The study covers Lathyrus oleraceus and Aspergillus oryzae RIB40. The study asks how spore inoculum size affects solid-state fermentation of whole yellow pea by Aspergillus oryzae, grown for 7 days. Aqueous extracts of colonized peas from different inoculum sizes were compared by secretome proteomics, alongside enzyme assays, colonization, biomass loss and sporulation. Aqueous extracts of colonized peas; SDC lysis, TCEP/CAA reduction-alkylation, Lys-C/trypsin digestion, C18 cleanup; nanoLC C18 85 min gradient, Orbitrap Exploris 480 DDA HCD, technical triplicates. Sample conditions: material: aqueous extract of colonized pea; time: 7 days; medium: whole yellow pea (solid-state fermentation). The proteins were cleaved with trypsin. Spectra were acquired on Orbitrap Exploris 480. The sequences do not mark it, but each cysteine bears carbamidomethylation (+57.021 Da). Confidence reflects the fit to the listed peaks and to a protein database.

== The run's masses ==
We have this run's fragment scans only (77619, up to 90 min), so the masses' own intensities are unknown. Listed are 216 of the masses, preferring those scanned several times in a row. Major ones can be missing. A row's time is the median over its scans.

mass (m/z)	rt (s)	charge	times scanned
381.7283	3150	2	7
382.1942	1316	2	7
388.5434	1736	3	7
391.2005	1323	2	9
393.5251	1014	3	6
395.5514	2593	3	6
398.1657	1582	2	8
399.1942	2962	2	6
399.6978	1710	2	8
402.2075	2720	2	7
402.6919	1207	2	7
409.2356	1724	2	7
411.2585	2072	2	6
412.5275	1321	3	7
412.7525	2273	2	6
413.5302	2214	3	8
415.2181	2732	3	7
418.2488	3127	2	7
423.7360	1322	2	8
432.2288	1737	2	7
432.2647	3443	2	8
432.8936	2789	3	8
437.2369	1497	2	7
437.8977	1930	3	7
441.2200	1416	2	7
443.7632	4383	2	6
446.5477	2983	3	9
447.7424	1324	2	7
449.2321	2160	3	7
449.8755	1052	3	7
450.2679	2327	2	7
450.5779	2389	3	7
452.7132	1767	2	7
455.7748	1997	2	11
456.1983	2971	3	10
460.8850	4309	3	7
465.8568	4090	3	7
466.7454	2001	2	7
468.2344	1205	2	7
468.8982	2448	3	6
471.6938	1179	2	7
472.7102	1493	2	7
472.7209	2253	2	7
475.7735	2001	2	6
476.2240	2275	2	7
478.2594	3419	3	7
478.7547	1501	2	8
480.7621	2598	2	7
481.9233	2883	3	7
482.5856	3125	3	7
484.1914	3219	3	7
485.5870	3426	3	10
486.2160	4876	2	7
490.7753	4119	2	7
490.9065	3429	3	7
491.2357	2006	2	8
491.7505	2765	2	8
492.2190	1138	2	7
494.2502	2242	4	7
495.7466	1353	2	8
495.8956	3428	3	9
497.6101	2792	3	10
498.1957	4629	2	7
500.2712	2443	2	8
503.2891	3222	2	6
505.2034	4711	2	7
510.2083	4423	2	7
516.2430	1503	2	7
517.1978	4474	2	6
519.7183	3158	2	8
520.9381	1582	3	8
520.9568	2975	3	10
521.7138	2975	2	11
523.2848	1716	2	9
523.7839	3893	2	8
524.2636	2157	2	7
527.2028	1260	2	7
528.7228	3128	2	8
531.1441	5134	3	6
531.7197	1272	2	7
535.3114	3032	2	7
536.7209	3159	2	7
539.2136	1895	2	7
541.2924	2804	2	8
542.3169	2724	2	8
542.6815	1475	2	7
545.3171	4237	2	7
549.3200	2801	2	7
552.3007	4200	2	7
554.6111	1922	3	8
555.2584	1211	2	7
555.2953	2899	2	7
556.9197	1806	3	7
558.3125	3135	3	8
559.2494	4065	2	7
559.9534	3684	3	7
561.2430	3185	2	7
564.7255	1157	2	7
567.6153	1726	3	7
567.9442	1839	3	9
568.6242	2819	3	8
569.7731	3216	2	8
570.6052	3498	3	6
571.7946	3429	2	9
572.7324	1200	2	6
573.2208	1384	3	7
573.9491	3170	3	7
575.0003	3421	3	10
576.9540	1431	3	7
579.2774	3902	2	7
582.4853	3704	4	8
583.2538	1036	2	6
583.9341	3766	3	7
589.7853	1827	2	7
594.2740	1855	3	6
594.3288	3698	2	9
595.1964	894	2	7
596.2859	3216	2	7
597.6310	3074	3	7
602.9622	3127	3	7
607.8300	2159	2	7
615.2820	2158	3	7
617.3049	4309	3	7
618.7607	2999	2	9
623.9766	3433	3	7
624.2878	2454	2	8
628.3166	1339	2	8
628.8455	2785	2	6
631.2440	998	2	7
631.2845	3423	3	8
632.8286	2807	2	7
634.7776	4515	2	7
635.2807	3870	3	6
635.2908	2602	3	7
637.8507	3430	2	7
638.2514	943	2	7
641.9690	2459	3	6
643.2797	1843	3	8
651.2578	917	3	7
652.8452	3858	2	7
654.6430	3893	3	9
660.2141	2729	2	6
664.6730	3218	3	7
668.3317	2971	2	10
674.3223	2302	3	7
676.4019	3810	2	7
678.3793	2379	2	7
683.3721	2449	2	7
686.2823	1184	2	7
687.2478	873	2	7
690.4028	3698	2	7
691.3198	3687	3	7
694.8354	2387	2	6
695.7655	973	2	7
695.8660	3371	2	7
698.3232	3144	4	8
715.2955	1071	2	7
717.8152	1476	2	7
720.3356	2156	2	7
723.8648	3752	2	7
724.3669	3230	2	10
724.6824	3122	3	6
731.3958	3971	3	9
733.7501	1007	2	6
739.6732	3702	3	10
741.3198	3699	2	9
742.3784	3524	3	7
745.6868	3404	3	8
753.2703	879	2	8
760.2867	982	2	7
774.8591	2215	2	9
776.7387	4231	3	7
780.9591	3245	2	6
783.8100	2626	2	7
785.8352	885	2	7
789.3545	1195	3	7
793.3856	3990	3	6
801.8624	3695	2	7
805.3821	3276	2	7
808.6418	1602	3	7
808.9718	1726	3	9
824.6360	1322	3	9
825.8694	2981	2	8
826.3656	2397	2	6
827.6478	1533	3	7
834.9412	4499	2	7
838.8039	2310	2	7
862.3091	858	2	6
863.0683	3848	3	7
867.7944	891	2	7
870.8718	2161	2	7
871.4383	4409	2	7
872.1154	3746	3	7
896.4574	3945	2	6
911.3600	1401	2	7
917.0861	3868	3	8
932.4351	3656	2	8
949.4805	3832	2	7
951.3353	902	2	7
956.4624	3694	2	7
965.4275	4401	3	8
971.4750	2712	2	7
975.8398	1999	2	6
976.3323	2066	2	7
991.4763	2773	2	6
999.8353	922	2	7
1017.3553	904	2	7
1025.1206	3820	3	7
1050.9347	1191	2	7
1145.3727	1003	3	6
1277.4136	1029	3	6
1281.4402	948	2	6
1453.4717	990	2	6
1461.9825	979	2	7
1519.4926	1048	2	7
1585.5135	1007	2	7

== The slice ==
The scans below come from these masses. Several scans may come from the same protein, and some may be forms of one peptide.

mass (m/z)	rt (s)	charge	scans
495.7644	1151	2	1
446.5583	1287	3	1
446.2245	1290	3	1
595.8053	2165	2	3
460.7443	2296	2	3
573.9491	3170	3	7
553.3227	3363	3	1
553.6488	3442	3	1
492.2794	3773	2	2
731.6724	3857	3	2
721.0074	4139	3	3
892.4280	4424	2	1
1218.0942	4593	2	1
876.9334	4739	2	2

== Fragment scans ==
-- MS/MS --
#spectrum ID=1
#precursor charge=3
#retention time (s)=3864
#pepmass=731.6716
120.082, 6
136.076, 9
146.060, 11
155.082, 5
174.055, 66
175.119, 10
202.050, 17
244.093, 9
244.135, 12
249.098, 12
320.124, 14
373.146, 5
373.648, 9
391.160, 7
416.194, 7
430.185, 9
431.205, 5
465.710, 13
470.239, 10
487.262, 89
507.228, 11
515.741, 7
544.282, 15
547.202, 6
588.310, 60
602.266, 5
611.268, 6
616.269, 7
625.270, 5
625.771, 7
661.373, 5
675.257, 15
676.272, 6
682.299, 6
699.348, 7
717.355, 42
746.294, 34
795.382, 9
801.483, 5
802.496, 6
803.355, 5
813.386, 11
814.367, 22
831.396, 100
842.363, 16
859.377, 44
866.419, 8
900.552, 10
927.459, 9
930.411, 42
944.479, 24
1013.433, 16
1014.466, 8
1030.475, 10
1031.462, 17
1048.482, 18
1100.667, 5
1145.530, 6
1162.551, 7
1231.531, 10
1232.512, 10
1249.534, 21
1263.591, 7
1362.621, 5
Assignment: DM[Oxidation]FHQALATW[Dioxidation]INETPTNR (0.85); another sequence or form (0.15)
Assignments:
F immonium: 120.08
y(1): 175.12
internal NE: 244.09
y(4)(2+): 244.14
internal TW[Dioxidation]: 320.12
b(6)(2+): 373.65
internal ATW[Dioxidation]: 391.16
b(8)(2+): 465.71
y(4)-NH3: 470.24
y(4): 487.26
b(9)-H2O(2+): 507.23
b(4): 547.20
y(5): 588.31
b(10)-H2O(2+): 616.27
b(10)(2+): 625.27
b(10)(2+) iso1: 625.77
b(5): 675.26
b(6)-CH4SO: 682.30
y(6)-H2O: 699.35
y(6): 717.36
b(6): 746.29
b(7)-CH4SO: 795.38
b(13)(2+): 803.36
y(7)-H2O: 813.39
y(7)-NH3: 814.37
y(7): 831.40
b(7): 859.38
b(8)-CH4SO: 866.42
y(8)-NH3: 927.46
b(8): 930.41
y(8): 944.48
y(17)-H2O(2+): 1030.48
b(9): 1031.46
y(9)-NH3: 1145.53
y(9): 1162.55
b(10)-H2O: 1231.53
b(10)-NH3: 1232.51
b(10): 1249.53
y(10): 1263.59
b(11): 1362.62

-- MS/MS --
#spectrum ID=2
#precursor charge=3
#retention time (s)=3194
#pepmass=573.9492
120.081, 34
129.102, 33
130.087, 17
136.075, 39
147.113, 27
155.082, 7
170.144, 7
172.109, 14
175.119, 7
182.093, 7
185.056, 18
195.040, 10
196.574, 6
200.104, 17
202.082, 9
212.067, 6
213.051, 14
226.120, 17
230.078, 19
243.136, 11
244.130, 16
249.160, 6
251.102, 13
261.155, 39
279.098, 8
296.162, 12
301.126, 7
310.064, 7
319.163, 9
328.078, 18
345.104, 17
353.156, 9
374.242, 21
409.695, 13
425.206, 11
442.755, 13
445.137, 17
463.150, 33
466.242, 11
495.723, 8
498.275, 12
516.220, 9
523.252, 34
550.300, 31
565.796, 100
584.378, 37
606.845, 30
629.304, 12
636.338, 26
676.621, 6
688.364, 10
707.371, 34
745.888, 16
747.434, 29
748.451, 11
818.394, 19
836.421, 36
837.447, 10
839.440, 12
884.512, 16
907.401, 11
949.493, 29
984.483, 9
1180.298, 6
Assignment: DNDYLSQHYPILNK (0.99)
Assignments:
y(1)-H2O: 129.10
y(1)-NH3: 130.09
Y immonium: 136.08
y(1): 147.11
a(2): 202.08
b(2)-H2O: 212.07
b(2)-NH3: 213.05
b(2): 230.08
y(2)-NH3: 244.13
y(2): 261.16
b(3)-NH3: 328.08
b(3): 345.10
internal SQH: 353.16
y(3): 374.24
y(7)(2+): 442.76
internal LSQH: 466.24
y(8)-NH3(2+): 498.28
internal SQHY: 516.22
y(9)(2+): 550.30
y(5): 584.38
y(10)(2+): 606.85
y(11)(2+): 688.36
y(12)(2+): 745.89
y(6): 747.43
y(7): 884.51
Probable co-eluting peptide: QALEALGFGDK, 2+, precursor 574.80. Ions: b(2) 200.10, y(3) 319.16, y(5) 523.25, y(6) 636.34, y(7) 707.37, y(8) 836.42

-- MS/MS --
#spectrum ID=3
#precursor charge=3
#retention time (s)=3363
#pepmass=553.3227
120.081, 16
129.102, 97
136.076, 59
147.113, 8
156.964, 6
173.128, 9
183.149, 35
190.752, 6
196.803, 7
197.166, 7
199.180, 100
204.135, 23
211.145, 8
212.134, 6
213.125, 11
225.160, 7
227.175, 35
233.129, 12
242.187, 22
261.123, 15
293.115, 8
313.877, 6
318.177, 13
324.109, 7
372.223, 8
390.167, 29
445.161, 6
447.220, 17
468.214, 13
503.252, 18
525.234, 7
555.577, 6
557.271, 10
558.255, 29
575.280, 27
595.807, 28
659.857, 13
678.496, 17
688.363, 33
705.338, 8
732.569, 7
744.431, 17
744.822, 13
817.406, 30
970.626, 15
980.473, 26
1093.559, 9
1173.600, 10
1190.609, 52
Assignment: LILKPIYEIQENGK (0.99)
Assignments:
y(1)-H2O: 129.10
Y immonium: 136.08
y(1): 147.11
internal PI-CO: 183.15
a(2): 199.18
y(2): 204.14
internal PI: 211.15
b(2): 227.18
internal LK: 242.19
internal YE: 293.12
y(3): 318.18
y(4): 447.22
internal PIYE: 503.25
y(5)-H2O: 557.27
y(5)-NH3: 558.26
y(5): 575.28
y(10)(2+): 595.81
y(11)(2+): 659.86
b(6): 678.50
y(6): 688.36
y(7): 817.41
y(8): 980.47
y(9): 1093.56
y(10): 1190.61

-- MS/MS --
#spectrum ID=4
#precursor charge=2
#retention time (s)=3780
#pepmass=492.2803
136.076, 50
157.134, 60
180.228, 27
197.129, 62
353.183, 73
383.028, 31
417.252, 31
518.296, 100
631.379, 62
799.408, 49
Assignment: [Gln->pyro-Glu]-QQLLTEIR (0.90)
Assignments:
b(3): 353.18
y(3): 417.25
y(4): 518.30
y(5): 631.38

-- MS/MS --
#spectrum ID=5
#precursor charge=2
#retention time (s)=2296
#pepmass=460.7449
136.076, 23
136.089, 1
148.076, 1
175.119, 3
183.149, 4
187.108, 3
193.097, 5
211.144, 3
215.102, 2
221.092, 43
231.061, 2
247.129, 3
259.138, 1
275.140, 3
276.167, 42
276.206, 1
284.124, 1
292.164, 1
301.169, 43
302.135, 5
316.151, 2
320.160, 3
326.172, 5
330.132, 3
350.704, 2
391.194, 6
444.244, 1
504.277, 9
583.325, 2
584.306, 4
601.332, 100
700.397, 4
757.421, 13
Assignment: YGVPLDTR (0.99)
Assignments:
Y immonium: 136.08
y(1): 175.12
internal PL-CO: 183.15
a(2): 193.10
internal PL: 211.14
b(2): 221.09
y(2)-NH3: 259.14
y(2): 276.17
a(3): 292.16
y(5)(2+): 301.17
b(3): 320.16
internal PLD: 326.17
y(6)(2+): 350.70
y(3): 391.19
y(4): 504.28
y(5)-H2O: 583.33
y(5)-NH3: 584.31
y(5): 601.33
y(6): 700.40
y(7): 757.42

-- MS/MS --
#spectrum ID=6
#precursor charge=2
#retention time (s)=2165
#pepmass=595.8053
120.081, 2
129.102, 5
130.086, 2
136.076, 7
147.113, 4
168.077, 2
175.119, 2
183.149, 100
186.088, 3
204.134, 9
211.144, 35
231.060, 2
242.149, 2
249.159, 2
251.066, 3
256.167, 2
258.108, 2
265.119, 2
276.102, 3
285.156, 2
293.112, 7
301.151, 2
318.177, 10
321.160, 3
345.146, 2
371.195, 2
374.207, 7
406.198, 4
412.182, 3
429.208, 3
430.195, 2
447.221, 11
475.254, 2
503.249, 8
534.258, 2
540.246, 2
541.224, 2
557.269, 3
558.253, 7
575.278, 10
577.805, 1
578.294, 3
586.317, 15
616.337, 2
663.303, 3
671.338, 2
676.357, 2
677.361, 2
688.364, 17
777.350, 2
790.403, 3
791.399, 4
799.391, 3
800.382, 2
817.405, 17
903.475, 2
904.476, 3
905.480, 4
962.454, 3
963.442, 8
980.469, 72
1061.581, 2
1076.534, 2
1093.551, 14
Against scan 3, the neutral mass is about 467.35 Da lighter. The peaks in common include scan 3's y(2), y(3), y(4), y(5), y(6), y(7), y(8) and y(9). Shifted by that mass: that scan's b(6) to 211.14 (b(2) here).
Assignment: PIYEIQENGK (0.99)
Assignments:
y(1)-H2O: 129.10
y(1)-NH3: 130.09
Y immonium: 136.08
y(1): 147.11
a(2): 183.15
y(2): 204.13
b(2): 211.14
internal IQ: 242.15
internal QE: 258.11
internal YE-CO: 265.12
internal YE: 293.11
y(3)-NH3: 301.15
y(3): 318.18
internal EIQ: 371.20
b(3): 374.21
internal IYE: 406.20
y(4)-H2O: 429.21
y(4)-NH3: 430.20
y(4): 447.22
a(4): 475.25
b(4): 503.25
internal YEIQ: 534.26
y(5)-H2O: 557.27
y(5)-NH3: 558.25
y(5): 575.28
b(5): 616.34
y(6)-NH3: 671.34
y(6): 688.36
y(7)-H2O: 799.39
y(7)-NH3: 800.38
y(7): 817.41
y(8)-H2O: 962.45
y(8)-NH3: 963.44
y(8): 980.47
y(9)-NH3: 1076.53
y(9): 1093.55

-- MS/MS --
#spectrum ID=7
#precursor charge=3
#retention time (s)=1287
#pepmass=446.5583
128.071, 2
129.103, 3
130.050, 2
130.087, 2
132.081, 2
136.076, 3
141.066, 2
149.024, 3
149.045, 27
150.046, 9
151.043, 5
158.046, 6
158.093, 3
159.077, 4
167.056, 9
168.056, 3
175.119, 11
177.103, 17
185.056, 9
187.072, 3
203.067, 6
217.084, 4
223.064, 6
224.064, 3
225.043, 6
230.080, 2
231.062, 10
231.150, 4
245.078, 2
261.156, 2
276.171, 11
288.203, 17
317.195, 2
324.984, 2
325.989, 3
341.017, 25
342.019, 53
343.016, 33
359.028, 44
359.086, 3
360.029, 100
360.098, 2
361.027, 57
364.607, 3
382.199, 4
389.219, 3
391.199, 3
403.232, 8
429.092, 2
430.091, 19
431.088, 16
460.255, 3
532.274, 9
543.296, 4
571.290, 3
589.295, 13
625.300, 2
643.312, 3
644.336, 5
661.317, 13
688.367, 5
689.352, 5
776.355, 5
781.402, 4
Assignment: ADNAAIHTPEAAR as its M+1 isotope (0.60); another sequence or form (0.40)
Assignments:
y(1)-NH3: 158.09
a(2): 159.08
y(1): 175.12
b(2): 187.07
y(3): 317.20
y(7)-H2O(2+): 382.20
y(7)(2+): 391.20
y(5): 543.30
y(6): 644.34
b(8)-H2O: 776.36
y(7): 781.40

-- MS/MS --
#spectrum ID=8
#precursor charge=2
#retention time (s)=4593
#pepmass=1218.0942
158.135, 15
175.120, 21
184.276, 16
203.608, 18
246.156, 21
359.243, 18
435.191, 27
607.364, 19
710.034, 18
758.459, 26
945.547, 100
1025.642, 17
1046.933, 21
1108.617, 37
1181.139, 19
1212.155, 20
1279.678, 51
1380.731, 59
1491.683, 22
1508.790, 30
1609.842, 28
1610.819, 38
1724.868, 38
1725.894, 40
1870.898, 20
Assignment: AFTDLYDTQTGNYPAGITFIAR (0.99)
Assignments:
y(1): 175.12
y(2): 246.16
y(3): 359.24
b(4): 435.19
y(5): 607.36
y(9): 945.55
y(10): 1108.62
y(12): 1279.68
y(13): 1380.73
y(14): 1508.79
y(15): 1609.84
y(16): 1724.87
y(17)-NH3: 1870.90

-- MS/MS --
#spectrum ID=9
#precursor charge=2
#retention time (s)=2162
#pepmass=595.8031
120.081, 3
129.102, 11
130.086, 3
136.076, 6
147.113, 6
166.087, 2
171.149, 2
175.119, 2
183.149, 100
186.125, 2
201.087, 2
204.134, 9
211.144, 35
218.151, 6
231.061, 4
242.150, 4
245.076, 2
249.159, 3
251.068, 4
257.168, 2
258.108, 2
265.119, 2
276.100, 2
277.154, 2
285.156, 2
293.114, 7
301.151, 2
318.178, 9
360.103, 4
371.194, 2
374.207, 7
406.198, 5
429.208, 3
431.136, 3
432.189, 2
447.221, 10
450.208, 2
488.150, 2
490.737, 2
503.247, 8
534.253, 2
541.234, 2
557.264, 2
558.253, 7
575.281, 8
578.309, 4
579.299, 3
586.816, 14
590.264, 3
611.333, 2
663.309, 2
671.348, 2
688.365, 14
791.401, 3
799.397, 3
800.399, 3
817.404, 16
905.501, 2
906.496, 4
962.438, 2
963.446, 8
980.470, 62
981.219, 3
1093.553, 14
Same precursor as scan 6 and at about the same time. Recurring here: that scan's y(2), y(3), y(4), y(5), y(6), y(7), y(8) and y(9).
Assignment: PIYEIQENGK (0.99)
Assignments:
y(1)-H2O: 129.10
y(1)-NH3: 130.09
Y immonium: 136.08
y(1): 147.11
a(2): 183.15
y(2)-H2O: 186.13
y(2): 204.13
b(2): 211.14
internal IQ: 242.15
internal IY-CO: 249.16
internal QE: 258.11
internal YE-CO: 265.12
internal IY: 277.15
internal YE: 293.11
y(3)-NH3: 301.15
y(3): 318.18
internal EIQ: 371.19
b(3): 374.21
internal IYE: 406.20
y(4)-H2O: 429.21
y(4): 447.22
y(8)(2+): 490.74
b(4): 503.25
internal YEIQ: 534.25
y(5)-H2O: 557.26
y(5)-NH3: 558.25
y(5): 575.28
y(6): 688.37
y(7)-H2O: 799.40
y(7): 817.40
y(8)-NH3: 963.45
y(8): 980.47
y(9): 1093.55

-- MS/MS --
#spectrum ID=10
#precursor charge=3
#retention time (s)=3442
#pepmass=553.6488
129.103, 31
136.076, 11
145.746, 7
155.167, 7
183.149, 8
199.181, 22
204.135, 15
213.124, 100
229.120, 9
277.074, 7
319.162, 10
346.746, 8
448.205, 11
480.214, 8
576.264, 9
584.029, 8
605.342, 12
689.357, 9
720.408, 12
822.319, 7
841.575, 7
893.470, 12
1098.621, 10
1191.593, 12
Against scan 3, this peptide measures about 0.98 Da heavier. Recurring here: scan 3's y(2). Moved by the same mass: that scan's y(3) to 319.16, y(4) to 448.21, y(5) to 576.26, y(10) to 1191.59.
Assignment: LILKPIYEIQEN[Deamidated]GK (0.90)
Assignments:
y(1)-H2O: 129.10
Y immonium: 136.08
a(2): 199.18
y(2): 204.14
y(3): 319.16
y(4): 448.21
y(5): 576.26
y(10): 1191.59

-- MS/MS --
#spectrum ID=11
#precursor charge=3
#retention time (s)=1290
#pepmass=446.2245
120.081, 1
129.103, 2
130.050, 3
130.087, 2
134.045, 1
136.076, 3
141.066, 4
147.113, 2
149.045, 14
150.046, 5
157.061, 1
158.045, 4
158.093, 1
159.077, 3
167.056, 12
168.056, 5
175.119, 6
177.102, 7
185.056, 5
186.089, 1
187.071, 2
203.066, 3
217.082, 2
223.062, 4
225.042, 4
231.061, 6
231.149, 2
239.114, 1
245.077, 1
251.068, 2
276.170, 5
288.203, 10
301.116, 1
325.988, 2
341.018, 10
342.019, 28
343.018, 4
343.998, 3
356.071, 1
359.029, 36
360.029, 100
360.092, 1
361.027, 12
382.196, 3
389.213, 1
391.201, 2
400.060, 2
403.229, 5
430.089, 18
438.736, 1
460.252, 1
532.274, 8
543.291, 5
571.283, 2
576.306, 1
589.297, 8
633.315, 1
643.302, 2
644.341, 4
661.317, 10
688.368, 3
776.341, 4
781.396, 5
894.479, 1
Assignment: ADNAAIHTPEAAR (0.90)
Assignments:
y(1)-NH3: 158.09
a(2): 159.08
y(1): 175.12
b(2): 187.07
b(3): 301.12
y(7)-H2O(2+): 382.20
y(7)(2+): 391.20
y(8)-H2O(2+): 438.74
y(5): 543.29
y(12)(2+): 633.32
y(6): 644.34
y(7): 781.40
y(8): 894.48

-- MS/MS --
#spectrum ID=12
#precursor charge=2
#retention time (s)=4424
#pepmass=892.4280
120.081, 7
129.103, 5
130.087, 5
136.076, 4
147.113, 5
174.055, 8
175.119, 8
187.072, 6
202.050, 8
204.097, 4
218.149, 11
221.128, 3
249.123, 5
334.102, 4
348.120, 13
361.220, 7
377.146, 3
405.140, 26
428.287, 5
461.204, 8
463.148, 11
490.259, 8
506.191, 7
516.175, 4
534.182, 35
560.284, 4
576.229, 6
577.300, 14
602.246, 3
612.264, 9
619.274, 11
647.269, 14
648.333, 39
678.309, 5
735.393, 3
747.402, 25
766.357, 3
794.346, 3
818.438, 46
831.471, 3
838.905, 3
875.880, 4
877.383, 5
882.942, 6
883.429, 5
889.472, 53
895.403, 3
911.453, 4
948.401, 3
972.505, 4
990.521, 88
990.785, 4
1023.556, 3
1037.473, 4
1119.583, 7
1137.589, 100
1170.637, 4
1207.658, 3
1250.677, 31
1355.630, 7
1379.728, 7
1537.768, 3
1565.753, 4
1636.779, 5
Assignment: ADW[Dioxidation]ELFTAAVASESVR (0.90)
Assignments:
F immonium: 120.08
y(1): 175.12
b(2): 187.07
internal FT-CO: 221.13
internal FT: 249.12
internal DW[Dioxidation]: 334.10
internal W[Dioxidation]E: 348.12
y(3): 361.22
a(3): 377.15
b(3): 405.14
internal W[Dioxidation]EL: 461.20
internal DW[Dioxidation]E: 463.15
y(4): 490.26
a(4): 506.19
b(4)-H2O: 516.18
b(4): 534.18
internal DW[Dioxidation]EL: 576.23
y(5): 577.30
a(5): 619.27
b(5): 647.27
y(6): 648.33
y(7): 747.40
b(6): 794.35
y(8): 818.44
b(7)-H2O: 877.38
p-H2O(2+): 883.43
y(9): 889.47
b(8)-H2O: 948.40
y(10)-H2O: 972.51
y(10): 990.52
b(9): 1037.47
y(11)-H2O: 1119.58
y(11): 1137.59
y(12): 1250.68
y(13): 1379.73

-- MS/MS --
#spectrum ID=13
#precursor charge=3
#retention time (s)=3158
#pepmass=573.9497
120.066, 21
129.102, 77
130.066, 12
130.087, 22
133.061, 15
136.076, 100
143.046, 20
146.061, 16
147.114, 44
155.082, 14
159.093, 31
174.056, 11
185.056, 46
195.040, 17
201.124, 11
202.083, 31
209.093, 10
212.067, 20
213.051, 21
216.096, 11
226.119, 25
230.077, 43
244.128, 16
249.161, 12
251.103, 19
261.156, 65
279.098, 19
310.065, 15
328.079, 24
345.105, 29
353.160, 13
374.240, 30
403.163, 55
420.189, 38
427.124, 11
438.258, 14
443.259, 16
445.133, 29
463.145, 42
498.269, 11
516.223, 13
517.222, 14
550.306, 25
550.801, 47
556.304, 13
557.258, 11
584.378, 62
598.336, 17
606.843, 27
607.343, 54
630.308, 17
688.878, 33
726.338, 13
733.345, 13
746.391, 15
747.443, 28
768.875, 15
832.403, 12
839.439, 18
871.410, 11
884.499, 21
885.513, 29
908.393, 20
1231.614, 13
The same precursor as scan 2. The peaks in common include that scan's y(1), y(2), y(3), y(5), y(6), y(7), y(9)(2+) and y(10)(2+).
Assignment: DNDYLSQHYPILNK (0.99)
Assignments:
y(1)-H2O: 129.10
y(1)-NH3: 130.09
Y immonium: 136.08
y(1): 147.11
a(2): 202.08
b(2)-H2O: 212.07
b(2)-NH3: 213.05
b(2): 230.08
y(2)-NH3: 244.13
y(2): 261.16
b(3)-NH3: 328.08
b(3): 345.11
internal SQH: 353.16
y(3): 374.24
y(8)-NH3(2+): 498.27
internal SQHY: 516.22
y(9)(2+): 550.31
y(5): 584.38
y(10)-NH3(2+): 598.34
y(10)(2+): 606.84
y(6): 747.44
y(7): 884.50

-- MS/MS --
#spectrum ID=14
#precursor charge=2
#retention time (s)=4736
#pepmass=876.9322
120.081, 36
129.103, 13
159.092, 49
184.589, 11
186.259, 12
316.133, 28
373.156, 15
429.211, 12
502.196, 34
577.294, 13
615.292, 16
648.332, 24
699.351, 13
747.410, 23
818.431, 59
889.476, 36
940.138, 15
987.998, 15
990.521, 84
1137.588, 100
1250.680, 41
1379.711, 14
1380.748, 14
Assignment: ADWELFTAAVASESVR as its M+1 isotope (0.99)
Assignments:
F immonium: 120.08
W immonium: 159.09
b(3): 373.16
internal WEL: 429.21
b(4): 502.20
y(5): 577.29
y(6): 648.33
y(7): 747.41
y(8): 818.43
y(9): 889.48
y(10): 990.52
y(11): 1137.59
y(12): 1250.68
y(13): 1379.71

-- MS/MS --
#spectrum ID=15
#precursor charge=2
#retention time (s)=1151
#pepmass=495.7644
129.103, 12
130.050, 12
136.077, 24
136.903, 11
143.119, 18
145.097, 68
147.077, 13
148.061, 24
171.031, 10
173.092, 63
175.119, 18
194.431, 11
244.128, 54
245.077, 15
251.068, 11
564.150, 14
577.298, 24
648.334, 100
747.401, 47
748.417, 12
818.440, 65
Relative to scan 12, the neutral mass is about 793.33 Da lighter. Recurring here: that scan's y(1), y(5), y(6), y(7) and y(8).
Assignment: TAAVASESVR (0.99)
Assignments:
a(2): 145.10
b(2): 173.09
y(1): 175.12
b(3): 244.13
y(5): 577.30
y(6): 648.33
y(7): 747.40
y(8): 818.44

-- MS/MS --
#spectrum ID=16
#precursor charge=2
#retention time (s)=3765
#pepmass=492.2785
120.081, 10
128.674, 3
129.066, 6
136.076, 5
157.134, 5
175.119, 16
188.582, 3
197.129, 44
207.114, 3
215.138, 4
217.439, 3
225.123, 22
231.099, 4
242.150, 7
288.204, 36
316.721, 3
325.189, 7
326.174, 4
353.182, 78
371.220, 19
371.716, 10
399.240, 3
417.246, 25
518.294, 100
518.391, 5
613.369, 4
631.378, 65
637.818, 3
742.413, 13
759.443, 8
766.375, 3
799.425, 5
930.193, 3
Assignment: [Gln->pyro-Glu]-QLQLTEIR (0.70); another sequence or form (0.30)
Assignments:
y(1): 175.12
a(2): 197.13
b(2)-H2O: 207.11
internal LT: 215.14
b(2): 225.12
internal TE: 231.10
internal LQ: 242.15
y(2): 288.20
a(3): 325.19
b(3): 353.18
y(6)-H2O(2+): 371.22
y(3)-H2O: 399.24
y(3): 417.25
y(4): 518.29
y(5)-H2O: 613.37
y(5): 631.38
y(6)-NH3: 742.41
y(6): 759.44

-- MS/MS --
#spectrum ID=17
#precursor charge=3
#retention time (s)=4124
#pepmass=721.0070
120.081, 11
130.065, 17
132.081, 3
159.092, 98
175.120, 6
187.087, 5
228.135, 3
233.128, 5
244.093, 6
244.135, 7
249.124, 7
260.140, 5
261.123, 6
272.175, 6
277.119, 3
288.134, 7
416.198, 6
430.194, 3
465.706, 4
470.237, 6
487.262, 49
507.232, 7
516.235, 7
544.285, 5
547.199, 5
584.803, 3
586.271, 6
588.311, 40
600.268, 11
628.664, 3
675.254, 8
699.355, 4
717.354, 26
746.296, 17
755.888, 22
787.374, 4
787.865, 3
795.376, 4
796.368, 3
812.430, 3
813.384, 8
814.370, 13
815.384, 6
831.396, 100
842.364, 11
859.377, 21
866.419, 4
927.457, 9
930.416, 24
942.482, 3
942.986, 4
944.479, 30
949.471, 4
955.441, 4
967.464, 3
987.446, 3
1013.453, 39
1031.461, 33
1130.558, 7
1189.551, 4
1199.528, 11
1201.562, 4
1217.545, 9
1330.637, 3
Relative to scan 1, the neutral mass is about 31.99 Da lighter. Recurring here: that scan's b(9), y(1), y(4), y(4)(2+), y(5), y(6), y(7) and y(8). Shifted by that mass: scan 1's b(10) to 1217.55, b(11) to 1330.64, y(9) to 1130.56.
Assignment: DM[Oxidation]FHQALATWINETPTNR (0.99)
Assignments:
F immonium: 120.08
W immonium: 159.09
y(1): 175.12
internal IN: 228.14
internal NE: 244.09
y(4)(2+): 244.14
internal TW-CO: 260.14
internal TW: 288.13
y(7)(2+): 416.20
b(7)(2+): 430.19
b(8)(2+): 465.71
y(4)-NH3: 470.24
y(4): 487.26
b(9)-H2O(2+): 507.23
b(9)(2+): 516.24
b(4): 547.20
y(5): 588.31
b(10)-H2O(2+): 600.27
b(5): 675.25
y(6): 717.35
b(6): 746.30
b(7)-CH4SO: 795.38
y(7)-H2O: 813.38
y(7)-NH3: 814.37
y(7): 831.40
b(7): 859.38
b(8)-CH4SO: 866.42
y(8)-NH3: 927.46
b(8): 930.42
y(8): 944.48
b(9)-CH4SO: 967.46
b(9)-H2O: 1013.45
b(9): 1031.46
y(9): 1130.56
a(10): 1189.55
b(10)-H2O: 1199.53
b(10): 1217.55
b(11): 1330.64

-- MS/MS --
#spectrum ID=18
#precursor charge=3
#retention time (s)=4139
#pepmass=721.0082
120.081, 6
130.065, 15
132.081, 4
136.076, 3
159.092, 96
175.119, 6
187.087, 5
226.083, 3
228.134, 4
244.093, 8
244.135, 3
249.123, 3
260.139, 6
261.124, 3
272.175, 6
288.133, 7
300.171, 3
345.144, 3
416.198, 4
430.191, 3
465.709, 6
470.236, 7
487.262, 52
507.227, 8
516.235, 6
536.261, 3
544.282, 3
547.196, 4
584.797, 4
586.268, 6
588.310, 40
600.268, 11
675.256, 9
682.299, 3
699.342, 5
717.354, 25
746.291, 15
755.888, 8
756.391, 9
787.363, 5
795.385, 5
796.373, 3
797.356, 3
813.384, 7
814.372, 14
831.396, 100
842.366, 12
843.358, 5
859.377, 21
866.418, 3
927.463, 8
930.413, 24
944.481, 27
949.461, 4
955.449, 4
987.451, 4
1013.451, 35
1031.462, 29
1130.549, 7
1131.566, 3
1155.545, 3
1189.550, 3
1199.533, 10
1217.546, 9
The same precursor as scan 17 and at about the same time. Shared peaks include scan 17's y(4), y(4)(2+), y(5), y(6), y(7), y(7)(2+), y(8) and y(9).
Assignment: DM[Oxidation]FHQALATWINETPTNR (0.99)
Assignments:
F immonium: 120.08
W immonium: 159.09
y(1): 175.12
internal NE-H2O: 226.08
internal IN: 228.13
internal NE: 244.09
y(4)(2+): 244.14
internal TW-CO: 260.14
internal WI-CO: 272.18
internal TW: 288.13
internal WI: 300.17
y(7)(2+): 416.20
b(7)(2+): 430.19
b(8)(2+): 465.71
y(4)-NH3: 470.24
y(4): 487.26
b(9)-H2O(2+): 507.23
b(9)(2+): 516.24
b(4): 547.20
y(5): 588.31
b(10)-H2O(2+): 600.27
b(5): 675.26
b(6)-CH4SO: 682.30
y(6)-H2O: 699.34
y(6): 717.35
b(6): 746.29
b(13)(2+): 787.36
y(7)-H2O: 813.38
y(7)-NH3: 814.37
y(7): 831.40
b(7): 859.38
b(8)-CH4SO: 866.42
b(8): 930.41
y(8): 944.48
b(9)-H2O: 1013.45
b(9): 1031.46
y(9): 1130.55
a(10): 1189.55
b(10)-H2O: 1199.53
b(10): 1217.55

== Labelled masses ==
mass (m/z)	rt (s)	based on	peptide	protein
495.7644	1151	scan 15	TAAVASESVR	gtaA
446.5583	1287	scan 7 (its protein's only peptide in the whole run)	ADNAAIHTPEAAR as its M+1 isotope (uncertain)	DNA, SC009 (Q2UV73), if the peptide is right (rests on one peptide)
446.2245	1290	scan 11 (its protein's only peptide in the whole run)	ADNAAIHTPEAAR	DNA, SC009 (Q2UV73) (rests on one peptide)
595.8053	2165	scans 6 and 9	PIYEIQENGK	gtaA
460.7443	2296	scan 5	YGVPLDTR	gtaA
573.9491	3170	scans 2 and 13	DNDYLSQHYPILNK	gtaA
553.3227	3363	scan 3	LILKPIYEIQENGK	gtaA
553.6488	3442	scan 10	LILKPIYEIQEN[Deamidated]GK	gtaA
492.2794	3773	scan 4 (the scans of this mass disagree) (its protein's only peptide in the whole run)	[Gln->pyro-Glu]-QQLLTEIR	mitogen-activated protein kinase kinase (A0A9D5BEU4) (rests on one peptide)
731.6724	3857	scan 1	DM[Oxidation]FHQALATW[Dioxidation]INETPTNR	gtaA
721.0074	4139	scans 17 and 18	DM[Oxidation]FHQALATWINETPTNR	gtaA
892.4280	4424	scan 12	ADW[Dioxidation]ELFTAAVASESVR	gtaA
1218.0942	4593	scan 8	AFTDLYDTQTGNYPAGITFIAR	gtaA
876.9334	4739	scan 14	ADWELFTAAVASESVR as its M+1 isotope	gtaA

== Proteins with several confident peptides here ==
- Scans 1, 2, 3, 5, 6, 8, 9, 10, 12, 13, 14, 15, 17 and 18: 8 peptides of Glutaminase A (gtaA, Q2U4L7). These scans cover residues 406-419, 468-481, 610-617 and 623-678 of its 690 residues.